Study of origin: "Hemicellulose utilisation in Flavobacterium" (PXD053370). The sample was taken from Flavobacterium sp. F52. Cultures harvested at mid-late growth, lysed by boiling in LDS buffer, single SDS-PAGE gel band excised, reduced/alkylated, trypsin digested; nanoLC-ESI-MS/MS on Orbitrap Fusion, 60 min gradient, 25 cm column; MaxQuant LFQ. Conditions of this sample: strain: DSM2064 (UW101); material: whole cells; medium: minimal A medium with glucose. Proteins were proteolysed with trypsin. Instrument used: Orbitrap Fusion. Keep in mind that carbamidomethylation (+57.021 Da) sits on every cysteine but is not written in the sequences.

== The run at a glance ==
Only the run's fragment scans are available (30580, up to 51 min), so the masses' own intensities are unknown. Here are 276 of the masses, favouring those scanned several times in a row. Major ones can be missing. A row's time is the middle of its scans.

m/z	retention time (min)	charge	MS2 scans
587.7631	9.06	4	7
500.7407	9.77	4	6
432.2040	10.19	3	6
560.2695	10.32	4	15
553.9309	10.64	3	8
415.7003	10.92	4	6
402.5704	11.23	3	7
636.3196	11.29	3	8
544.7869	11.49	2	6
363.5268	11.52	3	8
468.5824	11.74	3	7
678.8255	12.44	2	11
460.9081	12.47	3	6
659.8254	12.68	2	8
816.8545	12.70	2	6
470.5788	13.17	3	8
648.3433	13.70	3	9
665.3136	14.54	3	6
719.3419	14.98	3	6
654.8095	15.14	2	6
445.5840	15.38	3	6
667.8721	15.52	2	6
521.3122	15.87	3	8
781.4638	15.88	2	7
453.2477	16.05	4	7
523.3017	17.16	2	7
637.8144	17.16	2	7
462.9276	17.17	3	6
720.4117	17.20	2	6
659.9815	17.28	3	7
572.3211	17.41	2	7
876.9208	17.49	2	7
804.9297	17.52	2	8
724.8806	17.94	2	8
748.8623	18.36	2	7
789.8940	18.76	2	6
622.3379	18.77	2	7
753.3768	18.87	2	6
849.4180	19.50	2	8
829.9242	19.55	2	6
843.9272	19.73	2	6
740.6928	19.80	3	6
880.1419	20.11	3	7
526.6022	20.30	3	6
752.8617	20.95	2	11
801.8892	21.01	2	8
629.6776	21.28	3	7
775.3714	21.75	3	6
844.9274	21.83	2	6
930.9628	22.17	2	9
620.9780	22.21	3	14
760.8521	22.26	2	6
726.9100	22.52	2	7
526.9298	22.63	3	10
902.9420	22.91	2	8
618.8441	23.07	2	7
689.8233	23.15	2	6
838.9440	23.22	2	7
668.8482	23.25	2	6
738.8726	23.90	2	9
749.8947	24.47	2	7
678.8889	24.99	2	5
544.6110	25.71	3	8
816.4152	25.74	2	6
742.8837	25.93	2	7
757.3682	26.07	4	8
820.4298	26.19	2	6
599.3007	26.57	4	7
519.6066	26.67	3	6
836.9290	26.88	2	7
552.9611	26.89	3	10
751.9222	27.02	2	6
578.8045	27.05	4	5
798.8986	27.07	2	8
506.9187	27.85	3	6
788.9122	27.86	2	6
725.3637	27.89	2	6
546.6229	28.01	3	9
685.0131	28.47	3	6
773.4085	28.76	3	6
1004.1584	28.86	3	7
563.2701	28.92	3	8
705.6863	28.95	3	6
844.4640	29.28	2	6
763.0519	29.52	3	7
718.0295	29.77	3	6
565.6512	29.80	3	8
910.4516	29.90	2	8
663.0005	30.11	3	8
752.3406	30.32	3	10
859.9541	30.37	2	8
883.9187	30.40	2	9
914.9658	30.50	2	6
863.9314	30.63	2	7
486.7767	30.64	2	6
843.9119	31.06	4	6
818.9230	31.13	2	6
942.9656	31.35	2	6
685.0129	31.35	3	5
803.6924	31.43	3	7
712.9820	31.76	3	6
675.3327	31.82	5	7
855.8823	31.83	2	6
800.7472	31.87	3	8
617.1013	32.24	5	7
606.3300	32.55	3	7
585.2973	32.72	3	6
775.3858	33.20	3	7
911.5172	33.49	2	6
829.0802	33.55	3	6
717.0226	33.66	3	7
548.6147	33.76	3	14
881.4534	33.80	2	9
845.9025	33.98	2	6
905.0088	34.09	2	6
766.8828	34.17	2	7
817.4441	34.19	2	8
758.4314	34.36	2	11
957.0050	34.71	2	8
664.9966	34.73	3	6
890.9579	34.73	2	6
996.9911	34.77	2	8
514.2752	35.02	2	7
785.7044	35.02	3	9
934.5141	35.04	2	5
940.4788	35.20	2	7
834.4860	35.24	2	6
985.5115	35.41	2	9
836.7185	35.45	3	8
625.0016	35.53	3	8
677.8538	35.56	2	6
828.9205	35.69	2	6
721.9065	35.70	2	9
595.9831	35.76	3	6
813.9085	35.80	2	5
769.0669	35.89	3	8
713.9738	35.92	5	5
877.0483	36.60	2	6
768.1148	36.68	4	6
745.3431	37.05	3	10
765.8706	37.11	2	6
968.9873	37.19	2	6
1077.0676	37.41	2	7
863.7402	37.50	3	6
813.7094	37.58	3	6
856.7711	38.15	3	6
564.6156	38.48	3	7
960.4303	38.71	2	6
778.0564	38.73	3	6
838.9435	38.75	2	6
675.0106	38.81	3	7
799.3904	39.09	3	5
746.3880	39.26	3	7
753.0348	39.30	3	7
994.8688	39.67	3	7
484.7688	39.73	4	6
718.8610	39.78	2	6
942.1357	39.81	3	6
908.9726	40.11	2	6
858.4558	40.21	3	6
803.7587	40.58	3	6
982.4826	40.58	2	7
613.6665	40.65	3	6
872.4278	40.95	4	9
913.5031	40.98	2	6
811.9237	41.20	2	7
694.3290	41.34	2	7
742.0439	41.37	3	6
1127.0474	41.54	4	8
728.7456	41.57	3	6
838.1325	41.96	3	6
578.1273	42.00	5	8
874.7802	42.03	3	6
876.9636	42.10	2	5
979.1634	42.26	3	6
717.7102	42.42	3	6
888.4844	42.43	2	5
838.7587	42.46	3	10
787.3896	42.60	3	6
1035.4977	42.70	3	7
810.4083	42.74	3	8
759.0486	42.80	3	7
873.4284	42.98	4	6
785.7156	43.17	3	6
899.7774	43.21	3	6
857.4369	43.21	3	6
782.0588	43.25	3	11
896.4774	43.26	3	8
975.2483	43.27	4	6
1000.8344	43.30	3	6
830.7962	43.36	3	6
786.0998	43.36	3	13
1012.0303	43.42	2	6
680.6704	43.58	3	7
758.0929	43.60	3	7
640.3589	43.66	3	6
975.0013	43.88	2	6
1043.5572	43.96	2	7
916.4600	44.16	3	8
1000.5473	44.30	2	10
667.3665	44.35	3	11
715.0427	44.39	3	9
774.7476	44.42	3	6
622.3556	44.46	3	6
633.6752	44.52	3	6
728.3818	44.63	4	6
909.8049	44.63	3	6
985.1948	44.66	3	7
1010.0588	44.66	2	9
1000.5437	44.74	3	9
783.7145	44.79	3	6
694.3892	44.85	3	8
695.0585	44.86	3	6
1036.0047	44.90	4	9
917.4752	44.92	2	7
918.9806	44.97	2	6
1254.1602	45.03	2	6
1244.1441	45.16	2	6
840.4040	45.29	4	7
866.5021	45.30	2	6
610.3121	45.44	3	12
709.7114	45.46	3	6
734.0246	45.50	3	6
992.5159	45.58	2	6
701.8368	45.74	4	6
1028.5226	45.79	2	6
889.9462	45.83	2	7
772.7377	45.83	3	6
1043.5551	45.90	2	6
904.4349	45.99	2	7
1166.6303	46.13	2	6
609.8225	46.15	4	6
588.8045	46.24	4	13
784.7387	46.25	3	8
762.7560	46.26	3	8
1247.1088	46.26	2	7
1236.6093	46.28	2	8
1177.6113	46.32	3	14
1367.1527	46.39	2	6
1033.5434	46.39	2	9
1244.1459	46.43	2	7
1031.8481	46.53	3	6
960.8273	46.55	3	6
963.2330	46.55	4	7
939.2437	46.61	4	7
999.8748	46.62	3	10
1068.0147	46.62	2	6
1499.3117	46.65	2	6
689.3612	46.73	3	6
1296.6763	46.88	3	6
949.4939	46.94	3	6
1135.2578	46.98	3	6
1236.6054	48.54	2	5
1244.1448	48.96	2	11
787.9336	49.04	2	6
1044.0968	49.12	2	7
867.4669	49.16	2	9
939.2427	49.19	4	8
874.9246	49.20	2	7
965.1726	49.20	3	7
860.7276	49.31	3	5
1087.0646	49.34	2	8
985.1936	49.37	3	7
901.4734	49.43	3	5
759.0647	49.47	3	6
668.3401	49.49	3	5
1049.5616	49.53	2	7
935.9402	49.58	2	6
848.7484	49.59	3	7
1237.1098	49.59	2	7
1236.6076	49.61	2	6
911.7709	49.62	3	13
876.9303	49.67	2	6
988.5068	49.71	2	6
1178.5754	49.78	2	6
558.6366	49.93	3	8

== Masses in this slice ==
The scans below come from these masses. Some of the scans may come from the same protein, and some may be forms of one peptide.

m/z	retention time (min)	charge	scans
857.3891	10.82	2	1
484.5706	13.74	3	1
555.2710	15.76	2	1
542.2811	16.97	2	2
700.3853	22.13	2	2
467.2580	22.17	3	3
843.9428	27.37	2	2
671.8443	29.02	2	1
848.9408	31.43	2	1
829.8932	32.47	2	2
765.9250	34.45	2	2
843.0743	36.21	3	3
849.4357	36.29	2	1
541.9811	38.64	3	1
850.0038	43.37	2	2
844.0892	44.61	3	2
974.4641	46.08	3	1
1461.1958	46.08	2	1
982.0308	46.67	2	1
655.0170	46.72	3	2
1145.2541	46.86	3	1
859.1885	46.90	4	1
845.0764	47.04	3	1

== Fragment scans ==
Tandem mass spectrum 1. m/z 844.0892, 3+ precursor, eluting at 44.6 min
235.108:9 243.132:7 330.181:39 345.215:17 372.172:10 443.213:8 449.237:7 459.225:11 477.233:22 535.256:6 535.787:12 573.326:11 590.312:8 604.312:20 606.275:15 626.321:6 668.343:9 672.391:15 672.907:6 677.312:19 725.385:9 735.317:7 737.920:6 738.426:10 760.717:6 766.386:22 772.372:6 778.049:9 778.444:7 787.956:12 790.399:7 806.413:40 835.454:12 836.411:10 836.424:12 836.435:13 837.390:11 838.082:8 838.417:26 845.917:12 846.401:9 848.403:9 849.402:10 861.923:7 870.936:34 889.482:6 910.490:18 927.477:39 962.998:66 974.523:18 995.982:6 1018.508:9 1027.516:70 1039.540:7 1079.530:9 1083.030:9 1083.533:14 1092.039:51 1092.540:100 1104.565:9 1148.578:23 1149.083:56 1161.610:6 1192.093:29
Hits:
  FSLEEALEYIQKDEYVEVTPK - 0.99
What each peak is: [(235.108, "b2"), (243.132, "int. LE"), (330.181, "b3-H2O"), (345.215, "y3"), (372.172, "int. LEE"), (443.213, "int. LEEA"), (449.237, "a4"), (459.225, "b4-H2O"), (477.233, "b4"), (573.326, "y5"), (604.312, "y10²⁺"), (606.275, "b5"), (668.343, "y11²⁺"), (672.391, "y6"), (677.312, "b6"), (790.399, "b7"), (806.413, "y13²⁺"), (835.454, "y7"), (838.082, "p-H2O³⁺"), (838.417, "p-NH3³⁺"), (848.403, "b14²⁺"), (861.923, "y14-H2O²⁺"), (870.936, "y14²⁺"), (927.477, "y15²⁺"), (962.998, "y16²⁺"), (1018.508, "y17-H2O²⁺"), (1027.516, "y17²⁺"), (1079.530, "y9"), (1083.030, "y18-H2O²⁺"), (1083.533, "y18-NH3²⁺"), (1092.039, "y18²⁺"), (1092.540, "y18²⁺+i"), (1148.578, "y19²⁺"), (1149.083, "y19²⁺+i"), (1192.093, "y20²⁺")]

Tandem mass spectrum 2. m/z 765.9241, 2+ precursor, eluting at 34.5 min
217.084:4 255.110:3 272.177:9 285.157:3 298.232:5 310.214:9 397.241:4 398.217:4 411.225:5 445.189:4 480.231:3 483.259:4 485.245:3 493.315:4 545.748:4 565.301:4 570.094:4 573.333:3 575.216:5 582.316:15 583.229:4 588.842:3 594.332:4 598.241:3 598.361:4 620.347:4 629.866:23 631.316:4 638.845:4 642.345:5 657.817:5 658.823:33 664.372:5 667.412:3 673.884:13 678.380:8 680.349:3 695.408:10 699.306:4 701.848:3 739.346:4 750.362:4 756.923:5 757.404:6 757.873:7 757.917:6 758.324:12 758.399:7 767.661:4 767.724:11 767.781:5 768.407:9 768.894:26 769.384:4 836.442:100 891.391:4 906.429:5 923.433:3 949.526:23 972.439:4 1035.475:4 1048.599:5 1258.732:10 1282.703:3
Hits:
  NASPIVLPPLMHNK - 0.90
What each peak is: [(255.110, "b3-H2O"), (310.214, "int. PIV"), (398.217, "y3"), (483.259, "b5"), (565.301, "b6-NH3"), (582.316, "b6"), (629.866, "y11²⁺"), (642.345, "y5"), (664.372, "y12-H2O²⁺"), (667.412, "a7"), (678.380, "b7-NH3"), (695.408, "b7"), (756.923, "p-H2O²⁺"), (757.404, "p-NH3²⁺"), (836.442, "y7"), (949.526, "y8"), (1048.599, "y9"), (1258.732, "y11")]

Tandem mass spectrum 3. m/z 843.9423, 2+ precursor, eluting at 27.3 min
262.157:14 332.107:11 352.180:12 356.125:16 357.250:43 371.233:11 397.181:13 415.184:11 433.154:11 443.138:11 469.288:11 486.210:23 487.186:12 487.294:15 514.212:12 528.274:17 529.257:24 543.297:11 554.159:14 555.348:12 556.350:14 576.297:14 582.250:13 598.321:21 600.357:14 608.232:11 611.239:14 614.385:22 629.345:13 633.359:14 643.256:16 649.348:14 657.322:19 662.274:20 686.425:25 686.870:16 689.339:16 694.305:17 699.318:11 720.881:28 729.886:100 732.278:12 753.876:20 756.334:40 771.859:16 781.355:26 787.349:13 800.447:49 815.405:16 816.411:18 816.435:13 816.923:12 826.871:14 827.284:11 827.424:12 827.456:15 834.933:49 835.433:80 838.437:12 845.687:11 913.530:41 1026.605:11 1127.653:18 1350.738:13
Hits:
  EVSDETILDAKEPLK - 0.99
What each peak is: [(332.107, "int. SDE"), (357.250, "y3"), (433.154, "int. SDET"), (614.385, "y5"), (643.256, "b6-H2O"), (720.881, "y13-H2O²⁺"), (729.886, "y13²⁺"), (756.334, "b7-H2O"), (800.447, "y7"), (834.933, "p-H2O²⁺"), (835.433, "p-NH3²⁺"), (913.530, "y8"), (1026.605, "y9"), (1127.653, "y10")]

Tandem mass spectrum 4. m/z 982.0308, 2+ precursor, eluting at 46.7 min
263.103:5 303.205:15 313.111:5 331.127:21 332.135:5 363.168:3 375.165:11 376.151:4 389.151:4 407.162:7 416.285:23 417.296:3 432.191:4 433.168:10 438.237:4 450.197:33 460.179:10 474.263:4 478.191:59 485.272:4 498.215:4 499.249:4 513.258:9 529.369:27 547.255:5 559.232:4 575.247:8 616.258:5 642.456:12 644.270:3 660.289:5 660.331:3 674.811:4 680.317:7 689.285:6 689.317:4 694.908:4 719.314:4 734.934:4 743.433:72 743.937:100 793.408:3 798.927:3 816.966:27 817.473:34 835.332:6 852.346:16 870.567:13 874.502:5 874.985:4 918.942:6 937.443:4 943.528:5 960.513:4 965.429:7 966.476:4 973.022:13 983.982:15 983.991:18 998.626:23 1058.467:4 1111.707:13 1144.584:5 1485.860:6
Hits:
  SGADFPNYIQDLIILGVK - 0.99
What each peak is: [(263.103, "int. DF"), (303.205, "y3"), (313.111, "b4-H2O"), (331.127, "b4"), (375.165, "int. PNY"), (416.285, "y4"), (450.197, "a5"), (460.179, "b5-H2O"), (478.191, "b5"), (529.369, "y5"), (575.247, "b6"), (642.456, "y6"), (689.285, "b7"), (694.908, "y12²⁺"), (734.934, "y13-NH3²⁺"), (743.433, "y13²⁺"), (743.937, "y13²⁺+i"), (816.966, "y14²⁺"), (817.473, "y14²⁺+i"), (835.332, "b8-NH3"), (852.346, "b8"), (870.567, "y8"), (937.443, "a9"), (965.429, "b9"), (973.022, "p-H2O²⁺"), (998.626, "y9"), (1111.707, "y10"), (1485.860, "y13")]

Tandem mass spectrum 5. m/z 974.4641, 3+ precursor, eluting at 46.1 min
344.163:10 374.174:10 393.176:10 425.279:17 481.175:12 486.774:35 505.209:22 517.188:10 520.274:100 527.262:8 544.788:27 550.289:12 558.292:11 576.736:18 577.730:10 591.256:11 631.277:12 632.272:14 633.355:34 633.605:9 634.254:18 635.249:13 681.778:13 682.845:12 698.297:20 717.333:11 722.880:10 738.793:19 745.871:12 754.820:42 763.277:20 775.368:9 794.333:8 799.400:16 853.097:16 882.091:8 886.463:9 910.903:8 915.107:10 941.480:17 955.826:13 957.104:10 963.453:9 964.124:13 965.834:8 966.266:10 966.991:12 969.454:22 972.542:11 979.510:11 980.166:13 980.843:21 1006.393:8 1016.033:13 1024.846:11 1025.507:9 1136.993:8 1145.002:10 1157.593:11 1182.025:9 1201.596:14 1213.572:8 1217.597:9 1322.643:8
Hits:
  NDQFEEQNFLNEVLDNPELIPEFK - 0.90
What each peak is: [(374.174, "int. PEF"), (486.774, "y8²⁺"), (505.209, "b4"), (520.274, "y4"), (633.355, "y5"), (634.254, "b5"), (763.277, "b6"), (972.542, "y8"), (1016.033, "y17²⁺"), (1201.596, "y10")]

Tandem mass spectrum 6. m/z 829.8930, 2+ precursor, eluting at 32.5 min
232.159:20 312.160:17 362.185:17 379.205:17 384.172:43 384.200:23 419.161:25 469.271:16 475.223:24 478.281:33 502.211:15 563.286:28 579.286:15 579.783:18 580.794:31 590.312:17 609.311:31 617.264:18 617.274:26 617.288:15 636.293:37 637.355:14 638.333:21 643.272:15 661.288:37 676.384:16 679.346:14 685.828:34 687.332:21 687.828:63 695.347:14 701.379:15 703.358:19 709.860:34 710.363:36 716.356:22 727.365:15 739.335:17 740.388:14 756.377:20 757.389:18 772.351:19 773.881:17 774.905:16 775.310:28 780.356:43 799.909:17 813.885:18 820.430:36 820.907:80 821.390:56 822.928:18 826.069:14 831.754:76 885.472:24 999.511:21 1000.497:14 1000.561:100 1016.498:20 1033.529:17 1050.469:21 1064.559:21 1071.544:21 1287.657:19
Hits:
  VGETDSADKFMVFGR - 0.99
What each peak is: [(362.185, "y3-NH3"), (379.205, "y3"), (478.281, "y4"), (502.211, "b5"), (579.286, "y10²⁺"), (579.783, "y10²⁺+i"), (609.311, "y5"), (687.332, "y12²⁺"), (756.377, "y6"), (775.310, "b8"), (780.356, "y14²⁺"), (821.390, "p-NH3²⁺"), (999.511, "y8"), (1050.469, "b10")]

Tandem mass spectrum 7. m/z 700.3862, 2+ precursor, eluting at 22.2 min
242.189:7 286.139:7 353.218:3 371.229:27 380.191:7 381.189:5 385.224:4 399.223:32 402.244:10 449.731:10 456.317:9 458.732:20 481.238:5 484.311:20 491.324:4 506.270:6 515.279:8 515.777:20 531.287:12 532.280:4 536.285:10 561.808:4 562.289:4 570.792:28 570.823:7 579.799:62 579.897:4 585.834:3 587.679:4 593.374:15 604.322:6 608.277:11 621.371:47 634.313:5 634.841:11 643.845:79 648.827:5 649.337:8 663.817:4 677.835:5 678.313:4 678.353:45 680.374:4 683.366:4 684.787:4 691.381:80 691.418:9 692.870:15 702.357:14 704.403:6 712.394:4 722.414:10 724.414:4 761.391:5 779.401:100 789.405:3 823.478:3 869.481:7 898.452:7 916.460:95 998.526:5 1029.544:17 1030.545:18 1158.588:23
Hits:
  IKELHTFEGLGR - 0.99
What each peak is: [(242.189, "b2"), (353.218, "b3-H2O"), (371.229, "b3"), (380.191, "int. ELH"), (385.224, "y4-NH3"), (402.244, "y4"), (449.731, "y8-H2O²⁺"), (456.317, "a4"), (458.732, "y8²⁺"), (481.238, "int. ELHT"), (484.311, "b4"), (506.270, "y9-H2O²⁺"), (515.279, "y9²⁺"), (531.287, "y5"), (570.792, "y10-H2O²⁺"), (579.799, "y10²⁺"), (593.374, "a5"), (604.322, "b11-H2O²⁺"), (621.371, "b5"), (634.841, "y11-H2O²⁺"), (643.845, "y11²⁺"), (678.353, "y6"), (691.381, "p-H2O²⁺"), (704.403, "b6-H2O"), (722.414, "b6"), (761.391, "y7-H2O"), (779.401, "y7"), (869.481, "b7"), (898.452, "y8-H2O"), (916.460, "y8"), (998.526, "b8"), (1029.544, "y9"), (1030.545, "y9+i"), (1158.588, "y10")]

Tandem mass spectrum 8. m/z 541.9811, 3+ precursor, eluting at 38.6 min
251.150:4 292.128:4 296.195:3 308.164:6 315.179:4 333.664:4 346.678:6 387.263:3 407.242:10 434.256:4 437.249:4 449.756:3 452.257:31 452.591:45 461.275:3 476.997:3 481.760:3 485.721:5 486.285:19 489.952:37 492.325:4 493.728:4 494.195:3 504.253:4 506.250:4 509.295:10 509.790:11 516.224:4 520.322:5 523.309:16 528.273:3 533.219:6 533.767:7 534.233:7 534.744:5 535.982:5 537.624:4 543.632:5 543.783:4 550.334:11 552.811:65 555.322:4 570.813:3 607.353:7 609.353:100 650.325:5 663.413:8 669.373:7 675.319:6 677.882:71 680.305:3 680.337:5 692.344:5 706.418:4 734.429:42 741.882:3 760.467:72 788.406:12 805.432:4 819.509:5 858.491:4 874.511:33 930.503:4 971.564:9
Hits:
  GVLHLSVLIETMRR - 0.99
What each peak is: [(251.150, "int. LH"), (346.678, "y5²⁺"), (407.242, "b4"), (437.249, "int. HLSV"), (452.257, "y11³⁺"), (452.591, "y11³⁺+i"), (489.952, "y12³⁺"), (492.325, "a5"), (509.295, "y8²⁺"), (520.322, "b5"), (535.982, "p-H2O³⁺"), (552.811, "y9²⁺"), (607.353, "b6"), (609.353, "y10²⁺"), (669.373, "y11-NH3²⁺"), (675.319, "y5-NH3"), (677.882, "y11²⁺"), (692.344, "y5"), (706.418, "b7"), (734.429, "y12²⁺"), (788.406, "y6-NH3"), (805.432, "y6"), (819.509, "b8")]
Likely also present: LPNPLYVIR (2+), giving y4 550.334, y5 663.413, y6 760.467, y7 874.511, y8 971.564

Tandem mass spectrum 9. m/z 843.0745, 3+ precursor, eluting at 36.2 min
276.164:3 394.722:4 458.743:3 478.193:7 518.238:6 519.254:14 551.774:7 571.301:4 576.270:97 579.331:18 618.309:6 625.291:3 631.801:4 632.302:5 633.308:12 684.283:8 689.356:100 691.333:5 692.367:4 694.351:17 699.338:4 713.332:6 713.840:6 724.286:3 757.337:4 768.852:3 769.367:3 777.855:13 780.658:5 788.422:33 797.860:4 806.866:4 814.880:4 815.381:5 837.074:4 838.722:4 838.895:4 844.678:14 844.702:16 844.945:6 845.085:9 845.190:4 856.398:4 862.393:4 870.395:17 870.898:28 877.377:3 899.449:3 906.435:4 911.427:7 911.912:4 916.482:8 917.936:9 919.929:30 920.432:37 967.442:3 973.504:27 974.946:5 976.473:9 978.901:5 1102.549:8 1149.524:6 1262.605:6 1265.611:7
Hits:
  GKFFVDPNEDIYEGQVIGENTR - 0.99
What each peak is: [(276.164, "y2"), (394.722, "y7²⁺"), (458.743, "y8²⁺"), (478.193, "int. YEGQ"), (519.254, "y4"), (551.774, "y10²⁺"), (576.270, "y5"), (579.331, "b5"), (631.801, "b11²⁺"), (632.302, "b11²⁺+i"), (633.308, "y11²⁺"), (689.356, "y6"), (694.351, "b6"), (713.332, "b12²⁺"), (713.840, "b12²⁺+i"), (768.852, "b13-H2O²⁺"), (777.855, "b13²⁺"), (788.422, "y7"), (797.860, "b14-NH3²⁺"), (837.074, "p-H2O³⁺"), (870.395, "b15²⁺"), (870.898, "b15²⁺+i"), (899.449, "y8-NH3"), (911.427, "b16-NH3²⁺"), (916.482, "y8"), (919.929, "b16²⁺"), (920.432, "b16²⁺+i"), (973.504, "y9"), (974.946, "y17²⁺"), (976.473, "b17²⁺"), (1102.549, "y10"), (1149.524, "b10"), (1262.605, "b11"), (1265.611, "y11")]

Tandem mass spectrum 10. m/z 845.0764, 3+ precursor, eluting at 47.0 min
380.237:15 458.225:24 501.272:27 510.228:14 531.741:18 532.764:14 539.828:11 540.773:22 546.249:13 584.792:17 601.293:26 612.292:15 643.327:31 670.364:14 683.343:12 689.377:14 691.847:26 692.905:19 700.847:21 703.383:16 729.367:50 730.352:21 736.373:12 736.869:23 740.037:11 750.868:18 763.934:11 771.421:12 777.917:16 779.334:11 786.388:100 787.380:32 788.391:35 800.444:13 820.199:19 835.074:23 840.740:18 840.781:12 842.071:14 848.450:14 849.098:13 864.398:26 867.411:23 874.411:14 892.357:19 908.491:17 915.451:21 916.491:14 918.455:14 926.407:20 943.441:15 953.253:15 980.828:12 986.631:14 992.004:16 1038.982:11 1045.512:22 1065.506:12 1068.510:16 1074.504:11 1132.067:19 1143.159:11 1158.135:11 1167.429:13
Hits:
  VLNMADGVCLLVDAFEGPMPQTR - 0.60
What each peak is: [(458.225, "y8²⁺"), (501.272, "y4"), (729.367, "y6"), (786.388, "y7"), (867.411, "y15²⁺"), (915.451, "y8")]

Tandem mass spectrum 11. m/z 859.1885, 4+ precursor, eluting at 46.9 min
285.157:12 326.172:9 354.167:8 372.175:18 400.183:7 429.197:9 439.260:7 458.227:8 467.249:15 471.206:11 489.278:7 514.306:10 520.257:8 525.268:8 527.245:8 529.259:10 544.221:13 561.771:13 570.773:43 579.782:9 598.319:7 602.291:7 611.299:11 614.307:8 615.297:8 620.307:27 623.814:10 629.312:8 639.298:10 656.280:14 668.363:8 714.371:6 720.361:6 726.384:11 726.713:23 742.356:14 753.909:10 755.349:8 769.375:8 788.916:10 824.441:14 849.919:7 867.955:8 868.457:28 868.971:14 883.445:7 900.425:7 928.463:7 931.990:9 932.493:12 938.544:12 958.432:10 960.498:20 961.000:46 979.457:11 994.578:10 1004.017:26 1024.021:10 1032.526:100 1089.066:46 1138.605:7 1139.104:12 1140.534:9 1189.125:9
Hits:
  EEILEQDTVTVIGSGQSAAEVFFDLLQNRPK - 0.99
What each peak is: [(354.167, "b3-H2O"), (372.175, "b3"), (467.249, "b4-H2O"), (514.306, "y4"), (614.307, "b5"), (726.384, "y20³⁺"), (726.713, "y20³⁺+i"), (742.356, "b6"), (788.916, "y13²⁺"), (824.441, "y14²⁺"), (867.955, "y15²⁺"), (931.990, "y16²⁺"), (932.493, "y16²⁺+i"), (958.432, "b8"), (960.498, "y17²⁺"), (1004.017, "y18²⁺"), (1024.021, "y19-NH3²⁺"), (1032.526, "y19²⁺"), (1089.066, "y20²⁺"), (1138.605, "y21²⁺"), (1139.104, "y21²⁺+i"), (1140.534, "b10-H2O"), (1189.125, "y22²⁺")]

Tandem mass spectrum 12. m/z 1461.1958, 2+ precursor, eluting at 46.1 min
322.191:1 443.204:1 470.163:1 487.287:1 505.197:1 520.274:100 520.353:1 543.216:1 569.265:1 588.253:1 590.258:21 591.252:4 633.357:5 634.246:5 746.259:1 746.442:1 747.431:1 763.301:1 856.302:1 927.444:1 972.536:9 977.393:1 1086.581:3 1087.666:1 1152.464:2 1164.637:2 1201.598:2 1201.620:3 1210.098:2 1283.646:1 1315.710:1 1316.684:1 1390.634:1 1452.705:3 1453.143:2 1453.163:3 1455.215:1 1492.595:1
The same neutral mass as scan 5, at another charge and at about the same time. Shared peaks include scan 5's b4, b5, y4, y5, y8 and y10.
Hits:
  NDQFEEQNFLNEVLDNPELIPEFK - 0.90
What each peak is: [(505.197, "b4"), (520.274, "y4"), (633.357, "y5"), (634.246, "b5"), (746.259, "b6-NH3"), (746.442, "y6"), (972.536, "y8"), (1086.581, "y9"), (1152.464, "b9"), (1201.620, "y10")]

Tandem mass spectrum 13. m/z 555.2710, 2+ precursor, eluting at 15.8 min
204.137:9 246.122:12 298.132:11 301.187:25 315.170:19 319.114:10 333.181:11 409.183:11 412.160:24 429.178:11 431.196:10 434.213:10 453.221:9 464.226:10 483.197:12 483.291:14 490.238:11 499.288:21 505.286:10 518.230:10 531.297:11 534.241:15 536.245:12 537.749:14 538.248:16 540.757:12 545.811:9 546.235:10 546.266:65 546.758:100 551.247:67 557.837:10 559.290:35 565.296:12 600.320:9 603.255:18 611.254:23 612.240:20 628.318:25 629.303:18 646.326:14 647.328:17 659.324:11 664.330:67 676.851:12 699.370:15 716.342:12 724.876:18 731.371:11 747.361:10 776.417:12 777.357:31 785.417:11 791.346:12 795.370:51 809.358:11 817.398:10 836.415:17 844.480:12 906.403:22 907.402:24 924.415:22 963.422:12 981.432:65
Hits:
  KGEMLSMEGK - 0.99
What each peak is: [(204.137, "y2"), (315.170, "b3"), (333.181, "y3"), (429.178, "b4-NH3"), (431.196, "int. GEML"), (464.226, "y4"), (531.297, "a5"), (546.266, "p-H2O²⁺"), (546.758, "p-NH3²⁺"), (551.247, "y5"), (559.290, "b5"), (628.318, "b6-H2O"), (629.303, "b6-NH3"), (646.326, "b6"), (664.330, "y6"), (777.357, "b7"), (795.370, "y7"), (906.403, "b8"), (907.402, "y8-NH3"), (924.415, "y8"), (963.422, "b9"), (981.432, "y9")]

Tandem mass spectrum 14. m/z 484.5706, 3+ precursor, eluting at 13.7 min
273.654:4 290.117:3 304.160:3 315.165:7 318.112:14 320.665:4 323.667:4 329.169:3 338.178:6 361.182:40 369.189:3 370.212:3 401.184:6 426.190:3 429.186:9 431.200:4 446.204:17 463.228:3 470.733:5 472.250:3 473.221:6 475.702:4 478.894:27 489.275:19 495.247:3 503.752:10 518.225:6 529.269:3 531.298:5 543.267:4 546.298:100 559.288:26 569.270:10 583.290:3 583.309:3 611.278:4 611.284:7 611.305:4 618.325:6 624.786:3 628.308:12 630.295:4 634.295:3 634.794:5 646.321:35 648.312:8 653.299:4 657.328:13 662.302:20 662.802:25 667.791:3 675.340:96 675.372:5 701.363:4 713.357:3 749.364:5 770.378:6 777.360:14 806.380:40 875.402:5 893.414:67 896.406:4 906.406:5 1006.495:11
Compared with scan 13, this peptide measures about 342.16 Da heavier. Recurring here: scan 13's b3, b5, b6, b7 and b8. Shifted by that mass: that scan's y2 to 546.298 (y5 here), y3 to 675.340 (y6 here), y4 to 806.380 (y7 here), y5 to 893.414 (y8 here), y6 to 1006.495 (y9 here).
Hits:
  KGEMLSMEGKGER - 0.99
What each peak is: [(273.654, "y5²⁺"), (304.160, "y2"), (315.165, "b3"), (318.112, "int. GEM"), (323.667, "b6²⁺"), (329.169, "y6-H2O²⁺"), (338.178, "y6²⁺"), (361.182, "y3"), (446.204, "b4"), (472.250, "y4-NH3"), (478.894, "p-NH3³⁺"), (489.275, "y4"), (503.752, "y9²⁺"), (529.269, "y5-NH3"), (531.298, "a5"), (546.298, "y5"), (559.288, "b5"), (569.270, "y10²⁺"), (618.325, "a6"), (624.786, "y11-H2O²⁺"), (628.308, "b6-H2O"), (630.295, "b12-H2O²⁺"), (646.321, "b6"), (653.299, "y12-H2O²⁺"), (657.328, "y6-H2O"), (662.302, "y12²⁺"), (662.802, "y12²⁺+i"), (675.340, "y6"), (749.364, "a7"), (777.360, "b7"), (806.380, "y7"), (875.402, "y8-H2O"), (893.414, "y8"), (906.406, "b8"), (1006.495, "y9")]

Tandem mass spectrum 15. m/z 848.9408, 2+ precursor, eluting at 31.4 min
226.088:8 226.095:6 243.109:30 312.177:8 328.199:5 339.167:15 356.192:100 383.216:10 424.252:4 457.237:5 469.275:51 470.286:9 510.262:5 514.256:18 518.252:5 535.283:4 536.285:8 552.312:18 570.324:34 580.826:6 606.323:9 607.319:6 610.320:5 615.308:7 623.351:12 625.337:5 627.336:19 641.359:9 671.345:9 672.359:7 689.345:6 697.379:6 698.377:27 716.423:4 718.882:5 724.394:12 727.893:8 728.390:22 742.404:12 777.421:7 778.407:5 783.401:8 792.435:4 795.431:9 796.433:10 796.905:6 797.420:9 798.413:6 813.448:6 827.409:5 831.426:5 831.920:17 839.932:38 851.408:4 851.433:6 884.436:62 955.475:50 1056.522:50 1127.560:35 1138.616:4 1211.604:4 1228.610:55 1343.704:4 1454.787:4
Hits:
  NQLLTATAGEAIMAHR - 0.99
What each peak is: [(243.109, "b2"), (312.177, "y2"), (328.199, "a3"), (339.167, "b3-NH3"), (356.192, "b3"), (383.216, "y3"), (469.275, "b4"), (514.256, "y4"), (552.312, "b5-H2O"), (570.324, "b5"), (610.320, "y5-NH3"), (623.351, "b6-H2O"), (627.336, "y5"), (641.359, "b6"), (671.345, "y13²⁺"), (698.377, "y6"), (718.882, "y14-H2O²⁺"), (724.394, "b7-H2O"), (727.893, "y14²⁺"), (742.404, "b7"), (783.401, "y15-NH3²⁺"), (795.431, "b8-H2O"), (796.433, "b8-H2O+i"), (813.448, "b8"), (827.409, "y7"), (839.932, "p-H2O²⁺"), (884.436, "y8"), (955.475, "y9"), (1056.522, "y10"), (1127.560, "y11"), (1228.610, "y12"), (1454.787, "y14")]

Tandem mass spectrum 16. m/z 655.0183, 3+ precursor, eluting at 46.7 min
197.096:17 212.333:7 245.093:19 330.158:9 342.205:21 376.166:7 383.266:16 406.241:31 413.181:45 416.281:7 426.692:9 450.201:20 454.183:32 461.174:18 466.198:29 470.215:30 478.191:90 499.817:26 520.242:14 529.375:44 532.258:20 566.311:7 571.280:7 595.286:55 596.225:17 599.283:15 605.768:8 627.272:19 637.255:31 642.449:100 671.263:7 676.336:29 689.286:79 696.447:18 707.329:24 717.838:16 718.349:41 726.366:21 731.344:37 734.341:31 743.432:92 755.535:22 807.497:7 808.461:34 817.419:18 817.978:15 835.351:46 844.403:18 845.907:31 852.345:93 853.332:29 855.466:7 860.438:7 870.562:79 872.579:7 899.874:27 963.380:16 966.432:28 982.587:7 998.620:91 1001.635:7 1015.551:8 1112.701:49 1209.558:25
Same neutral mass as scan 4, in a different charge state and at about the same time. The peaks in common include that scan's b7, b8, y4, y5, y6, y8, y9 and y13²⁺.
Hits:
  SGADFPNYIQDLIILGVK - 0.99
What each peak is: [(383.266, "int. ILGV"), (416.281, "y4"), (478.191, "b5"), (499.817, "y9²⁺"), (520.242, "int. YIQD"), (529.375, "y5"), (642.449, "y6"), (689.286, "b7"), (743.432, "y13²⁺"), (755.535, "y7"), (808.461, "y14-NH3²⁺"), (852.345, "b8"), (870.562, "y8"), (998.620, "y9")]

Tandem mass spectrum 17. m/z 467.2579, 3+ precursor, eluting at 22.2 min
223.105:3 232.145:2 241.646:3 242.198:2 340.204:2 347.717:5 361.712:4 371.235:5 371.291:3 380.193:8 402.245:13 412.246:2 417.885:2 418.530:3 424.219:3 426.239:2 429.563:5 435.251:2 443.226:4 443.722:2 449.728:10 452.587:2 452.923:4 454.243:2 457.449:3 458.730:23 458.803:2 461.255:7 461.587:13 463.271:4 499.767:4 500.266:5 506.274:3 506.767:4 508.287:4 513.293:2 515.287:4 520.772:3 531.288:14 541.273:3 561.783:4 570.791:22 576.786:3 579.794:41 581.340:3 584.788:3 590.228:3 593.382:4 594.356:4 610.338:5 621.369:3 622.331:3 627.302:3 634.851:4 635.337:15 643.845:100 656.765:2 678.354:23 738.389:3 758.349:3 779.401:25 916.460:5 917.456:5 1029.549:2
The same neutral mass as scan 7, in a different charge state and at about the same time. Recurring here: that scan's y5, y6, y7, y8, y8²⁺, y9, y10²⁺ and y11²⁺.
Hits:
  IKELHTFEGLGR - 0.99
What each peak is: [(232.145, "y2"), (361.712, "b6²⁺"), (380.193, "int. ELH"), (402.245, "y4"), (426.239, "b7-H2O²⁺"), (429.563, "y11³⁺"), (435.251, "b7²⁺"), (449.728, "y8-H2O²⁺"), (458.730, "y8²⁺"), (461.255, "p-H2O³⁺"), (461.587, "p-NH3³⁺"), (499.767, "b8²⁺"), (500.266, "b8²⁺+i"), (506.274, "y9-H2O²⁺"), (506.767, "y9-NH3²⁺"), (508.287, "int. KELH"), (531.288, "y5"), (570.791, "y10-H2O²⁺"), (579.794, "y10²⁺"), (621.369, "b5"), (635.337, "y11-NH3²⁺"), (643.845, "y11²⁺"), (678.354, "y6"), (779.401, "y7"), (916.460, "y8"), (917.456, "y8+i"), (1029.549, "y9")]

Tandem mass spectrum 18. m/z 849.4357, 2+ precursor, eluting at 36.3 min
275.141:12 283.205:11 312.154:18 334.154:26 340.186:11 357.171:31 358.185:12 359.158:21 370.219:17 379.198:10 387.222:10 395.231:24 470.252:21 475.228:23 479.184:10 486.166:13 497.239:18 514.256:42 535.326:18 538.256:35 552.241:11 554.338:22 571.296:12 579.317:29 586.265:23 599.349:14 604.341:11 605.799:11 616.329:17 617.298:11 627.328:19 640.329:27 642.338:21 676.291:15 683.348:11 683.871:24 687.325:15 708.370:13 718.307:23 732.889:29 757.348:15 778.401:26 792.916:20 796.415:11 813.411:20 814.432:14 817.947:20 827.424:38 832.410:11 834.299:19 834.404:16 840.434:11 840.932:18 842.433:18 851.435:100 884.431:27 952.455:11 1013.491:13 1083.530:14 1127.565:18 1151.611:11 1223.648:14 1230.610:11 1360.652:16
Against scan 15, the neutral mass is about 0.99 Da heavier. Recurring here: that scan's y4, y5, y7, y8 and y11. Shifted by that mass: scan 15's b6 to 642.338, b8 to 814.432.
Hits:
  N(deam)QLLTATAGEAIMAHR - 0.90
  NQ(deam)LLTATAGEAIMAHR - 0.05
What each peak is (first sequence): [(357.171, "b3"), (387.222, "int. LTAT"), (470.252, "b4"), (514.256, "y4"), (571.296, "b5"), (605.799, "y12-H2O²⁺"), (627.328, "y5"), (642.338, "b6"), (796.415, "b8-H2O"), (814.432, "b8"), (827.424, "y7"), (840.434, "p-H2O²⁺"), (840.932, "p-NH3²⁺"), (884.431, "y8"), (1127.565, "y11")]

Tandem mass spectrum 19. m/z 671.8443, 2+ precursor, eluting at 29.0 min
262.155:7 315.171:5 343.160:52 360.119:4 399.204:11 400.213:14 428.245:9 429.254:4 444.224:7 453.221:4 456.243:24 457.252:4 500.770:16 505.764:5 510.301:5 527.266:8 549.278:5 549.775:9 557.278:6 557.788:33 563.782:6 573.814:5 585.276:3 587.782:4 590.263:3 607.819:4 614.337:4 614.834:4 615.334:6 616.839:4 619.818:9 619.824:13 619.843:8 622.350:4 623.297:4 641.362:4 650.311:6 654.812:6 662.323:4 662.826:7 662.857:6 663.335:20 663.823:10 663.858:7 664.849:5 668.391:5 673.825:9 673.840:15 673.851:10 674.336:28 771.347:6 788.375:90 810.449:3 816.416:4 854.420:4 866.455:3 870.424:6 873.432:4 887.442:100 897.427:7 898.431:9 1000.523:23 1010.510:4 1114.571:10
Hits:
  DLNIVNFQHSR - 0.99
What each peak is: [(262.155, "y2"), (315.171, "a3"), (343.160, "b3"), (399.204, "y3"), (428.245, "a4"), (444.224, "y7²⁺"), (456.243, "b4"), (500.770, "y8²⁺"), (527.266, "y4"), (549.278, "y9-NH3²⁺"), (557.788, "y9²⁺"), (614.337, "y10²⁺"), (614.834, "y10²⁺+i"), (615.334, "y10²⁺+2i"), (662.826, "p-H2O²⁺"), (663.335, "p-NH3²⁺"), (674.336, "y5"), (771.347, "y6-NH3"), (788.375, "y6"), (816.416, "b7"), (870.424, "y7-NH3"), (887.442, "y7"), (1000.523, "y8"), (1114.571, "y9")]

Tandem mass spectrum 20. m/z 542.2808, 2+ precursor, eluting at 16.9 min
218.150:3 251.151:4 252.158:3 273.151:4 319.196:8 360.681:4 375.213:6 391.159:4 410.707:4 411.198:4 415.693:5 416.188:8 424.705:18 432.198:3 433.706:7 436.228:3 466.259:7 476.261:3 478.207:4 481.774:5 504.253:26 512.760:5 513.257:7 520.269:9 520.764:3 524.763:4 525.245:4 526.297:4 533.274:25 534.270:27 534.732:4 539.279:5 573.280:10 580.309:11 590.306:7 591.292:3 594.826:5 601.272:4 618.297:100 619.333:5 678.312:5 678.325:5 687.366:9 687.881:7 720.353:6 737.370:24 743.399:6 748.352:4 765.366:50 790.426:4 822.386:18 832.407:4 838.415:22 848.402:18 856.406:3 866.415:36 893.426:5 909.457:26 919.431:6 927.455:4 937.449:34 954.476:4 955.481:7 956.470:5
Hits:
  RAFENFTAK - 0.99
What each peak is: [(218.150, "y2"), (319.196, "y3"), (375.213, "b3"), (391.159, "int. FEN"), (424.705, "b7-H2O²⁺"), (433.706, "b7²⁺"), (466.259, "y4"), (476.261, "a4"), (504.253, "b4"), (533.274, "p-H2O²⁺"), (580.309, "y5"), (590.306, "a5"), (601.272, "b5-NH3"), (618.297, "b5"), (737.370, "a6"), (748.352, "b6-NH3"), (765.366, "b6"), (838.415, "y7-H2O"), (848.402, "b7-H2O"), (856.406, "y7"), (866.415, "b7"), (909.457, "y8-H2O"), (919.431, "b8-H2O"), (927.455, "y8"), (937.449, "b8")]

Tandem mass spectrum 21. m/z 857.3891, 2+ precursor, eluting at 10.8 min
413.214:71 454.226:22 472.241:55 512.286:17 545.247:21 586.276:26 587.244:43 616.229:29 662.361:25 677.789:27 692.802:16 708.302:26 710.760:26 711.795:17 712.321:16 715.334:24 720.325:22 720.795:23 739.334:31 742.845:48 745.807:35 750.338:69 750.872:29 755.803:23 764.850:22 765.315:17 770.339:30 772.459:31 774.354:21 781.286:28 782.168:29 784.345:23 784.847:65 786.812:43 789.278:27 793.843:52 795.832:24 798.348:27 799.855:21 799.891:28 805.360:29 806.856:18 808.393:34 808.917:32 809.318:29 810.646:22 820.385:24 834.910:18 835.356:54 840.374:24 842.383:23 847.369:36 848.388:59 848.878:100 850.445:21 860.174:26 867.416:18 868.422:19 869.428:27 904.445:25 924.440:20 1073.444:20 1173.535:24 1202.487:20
Hits:
  VDKENCTPEEVHEK - 0.99
What each peak is: [(413.214, "y3"), (454.226, "b4-H2O"), (472.241, "b4"), (512.286, "y4"), (586.276, "b5"), (677.789, "y11-NH3²⁺"), (750.338, "y12²⁺"), (784.345, "b13²⁺"), (847.369, "b7"), (848.388, "p-H2O²⁺"), (848.878, "p-NH3²⁺"), (867.416, "y7"), (868.422, "y7+i"), (1073.444, "b9"), (1202.487, "b10")]

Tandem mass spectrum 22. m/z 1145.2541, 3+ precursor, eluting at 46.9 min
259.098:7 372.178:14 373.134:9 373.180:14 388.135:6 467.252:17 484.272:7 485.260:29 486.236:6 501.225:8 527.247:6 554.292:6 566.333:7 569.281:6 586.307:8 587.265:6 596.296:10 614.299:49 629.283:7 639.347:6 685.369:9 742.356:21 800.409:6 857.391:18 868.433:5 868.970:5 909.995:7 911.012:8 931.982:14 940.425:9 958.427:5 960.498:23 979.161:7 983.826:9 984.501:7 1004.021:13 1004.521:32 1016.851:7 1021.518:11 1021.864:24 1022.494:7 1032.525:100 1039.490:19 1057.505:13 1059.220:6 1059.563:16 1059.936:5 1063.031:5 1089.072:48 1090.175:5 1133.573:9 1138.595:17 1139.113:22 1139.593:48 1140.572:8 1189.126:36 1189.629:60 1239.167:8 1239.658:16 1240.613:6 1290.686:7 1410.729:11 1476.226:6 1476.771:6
The same neutral mass as scan 11, in a different charge state and at about the same time. Recurring here: that scan's b8, y16²⁺, y17²⁺, y18²⁺, y19²⁺, y20²⁺, y21²⁺ and y22²⁺.
Hits:
  EEILEQDTVTVIGSGQSAAEVFFDLLQNRPK - 0.90
What each peak is: [(372.178, "b3"), (373.134, "int. EQD"), (467.252, "b4-H2O"), (484.272, "int. ILEQ"), (485.260, "b4"), (586.307, "a5"), (596.296, "b5-H2O"), (614.299, "b5"), (639.347, "y10²⁺"), (742.356, "b6"), (857.391, "b7"), (931.982, "y16²⁺"), (940.425, "b8-H2O"), (958.427, "b8"), (960.498, "y17²⁺"), (1004.021, "y18²⁺"), (1032.525, "y19²⁺"), (1039.490, "b9-H2O"), (1057.505, "b9"), (1059.220, "y29³⁺"), (1059.563, "y29³⁺+i"), (1089.072, "y20²⁺"), (1138.595, "y21²⁺"), (1139.593, "p-NH3³⁺"), (1189.126, "y22²⁺"), (1189.629, "y22²⁺+i"), (1240.613, "b11-NH3"), (1410.729, "y26²⁺")]

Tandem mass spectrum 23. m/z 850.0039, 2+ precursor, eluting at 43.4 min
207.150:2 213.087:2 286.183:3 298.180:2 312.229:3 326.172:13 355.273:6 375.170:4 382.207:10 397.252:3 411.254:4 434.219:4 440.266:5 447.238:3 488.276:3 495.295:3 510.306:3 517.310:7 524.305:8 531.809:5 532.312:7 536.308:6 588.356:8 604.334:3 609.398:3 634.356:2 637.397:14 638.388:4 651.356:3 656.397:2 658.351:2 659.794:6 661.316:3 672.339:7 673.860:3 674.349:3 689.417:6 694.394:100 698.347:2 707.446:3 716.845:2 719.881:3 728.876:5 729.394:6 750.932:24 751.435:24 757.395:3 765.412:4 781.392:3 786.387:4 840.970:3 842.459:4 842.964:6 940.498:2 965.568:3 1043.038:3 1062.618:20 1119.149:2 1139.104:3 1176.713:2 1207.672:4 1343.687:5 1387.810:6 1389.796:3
Hits:
  VVIPDLPIYTQSILK - 0.90
What each peak is: [(213.087, "int. PD"), (312.229, "b3"), (326.172, "int. IPD"), (524.305, "b5"), (531.809, "y9²⁺"), (536.308, "int. PDLPI"), (588.356, "y10²⁺"), (609.398, "a6"), (637.397, "b6"), (689.417, "y6"), (694.394, "y12²⁺"), (750.932, "y13²⁺"), (751.435, "y13²⁺+i"), (965.568, "y8"), (1062.618, "y9")]

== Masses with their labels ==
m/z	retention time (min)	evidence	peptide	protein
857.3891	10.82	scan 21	VDKENCTPEEVHEK	bipA
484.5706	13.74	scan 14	KGEMLSMEGKGER	bipA
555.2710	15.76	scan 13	KGEMLSMEGK	bipA
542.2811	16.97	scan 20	RAFENFTAK	-
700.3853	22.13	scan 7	IKELHTFEGLGR	bipA
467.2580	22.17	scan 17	IKELHTFEGLGR	bipA
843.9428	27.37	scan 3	EVSDETILDAKEPLK	-
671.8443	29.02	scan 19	DLNIVNFQHSR	-
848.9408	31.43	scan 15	NQLLTATAGEAIMAHR	bipA
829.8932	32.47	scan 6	VGETDSADKFMVFGR	bipA
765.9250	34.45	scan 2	NASPIVLPPLMHNK	-
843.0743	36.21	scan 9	GKFFVDPNEDIYEGQVIGENTR	bipA
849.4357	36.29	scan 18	N(deam)QLLTATAGEAIMAHR (site uncertain)	bipA
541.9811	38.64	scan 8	GVLHLSVLIETMRR	bipA
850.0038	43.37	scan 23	VVIPDLPIYTQSILK	hsaD
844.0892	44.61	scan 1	FSLEEALEYIQKDEYVEVTPK	bipA
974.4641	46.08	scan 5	NDQFEEQNFLNEVLDNPELIPEFK	-
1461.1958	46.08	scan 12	NDQFEEQNFLNEVLDNPELIPEFK	-
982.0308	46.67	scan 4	SGADFPNYIQDLIILGVK	-
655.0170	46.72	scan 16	SGADFPNYIQDLIILGVK	-
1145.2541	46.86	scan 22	EEILEQDTVTVIGSGQSAAEVFFDLLQNRPK	-
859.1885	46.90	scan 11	EEILEQDTVTVIGSGQSAAEVFFDLLQNRPK	-
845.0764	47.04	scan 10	VLNMADGVCLLVDAFEGPMPQTR (uncertain)	bipA, if the peptide is right

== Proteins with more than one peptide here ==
- Scans 1, 6, 7, 8, 9, 13, 14, 15, 17, 18 and 21: 9 peptides of Large ribosomal subunit assembly factor BipA (bipA, A0A444W4A9, Flavobacterium anhuiense). These scans cover residues 129-142, 249-260, 345-373, 421-433, 450-465, 504-525 and 559-579 of its 598 residues. Scan 10 may belong here too.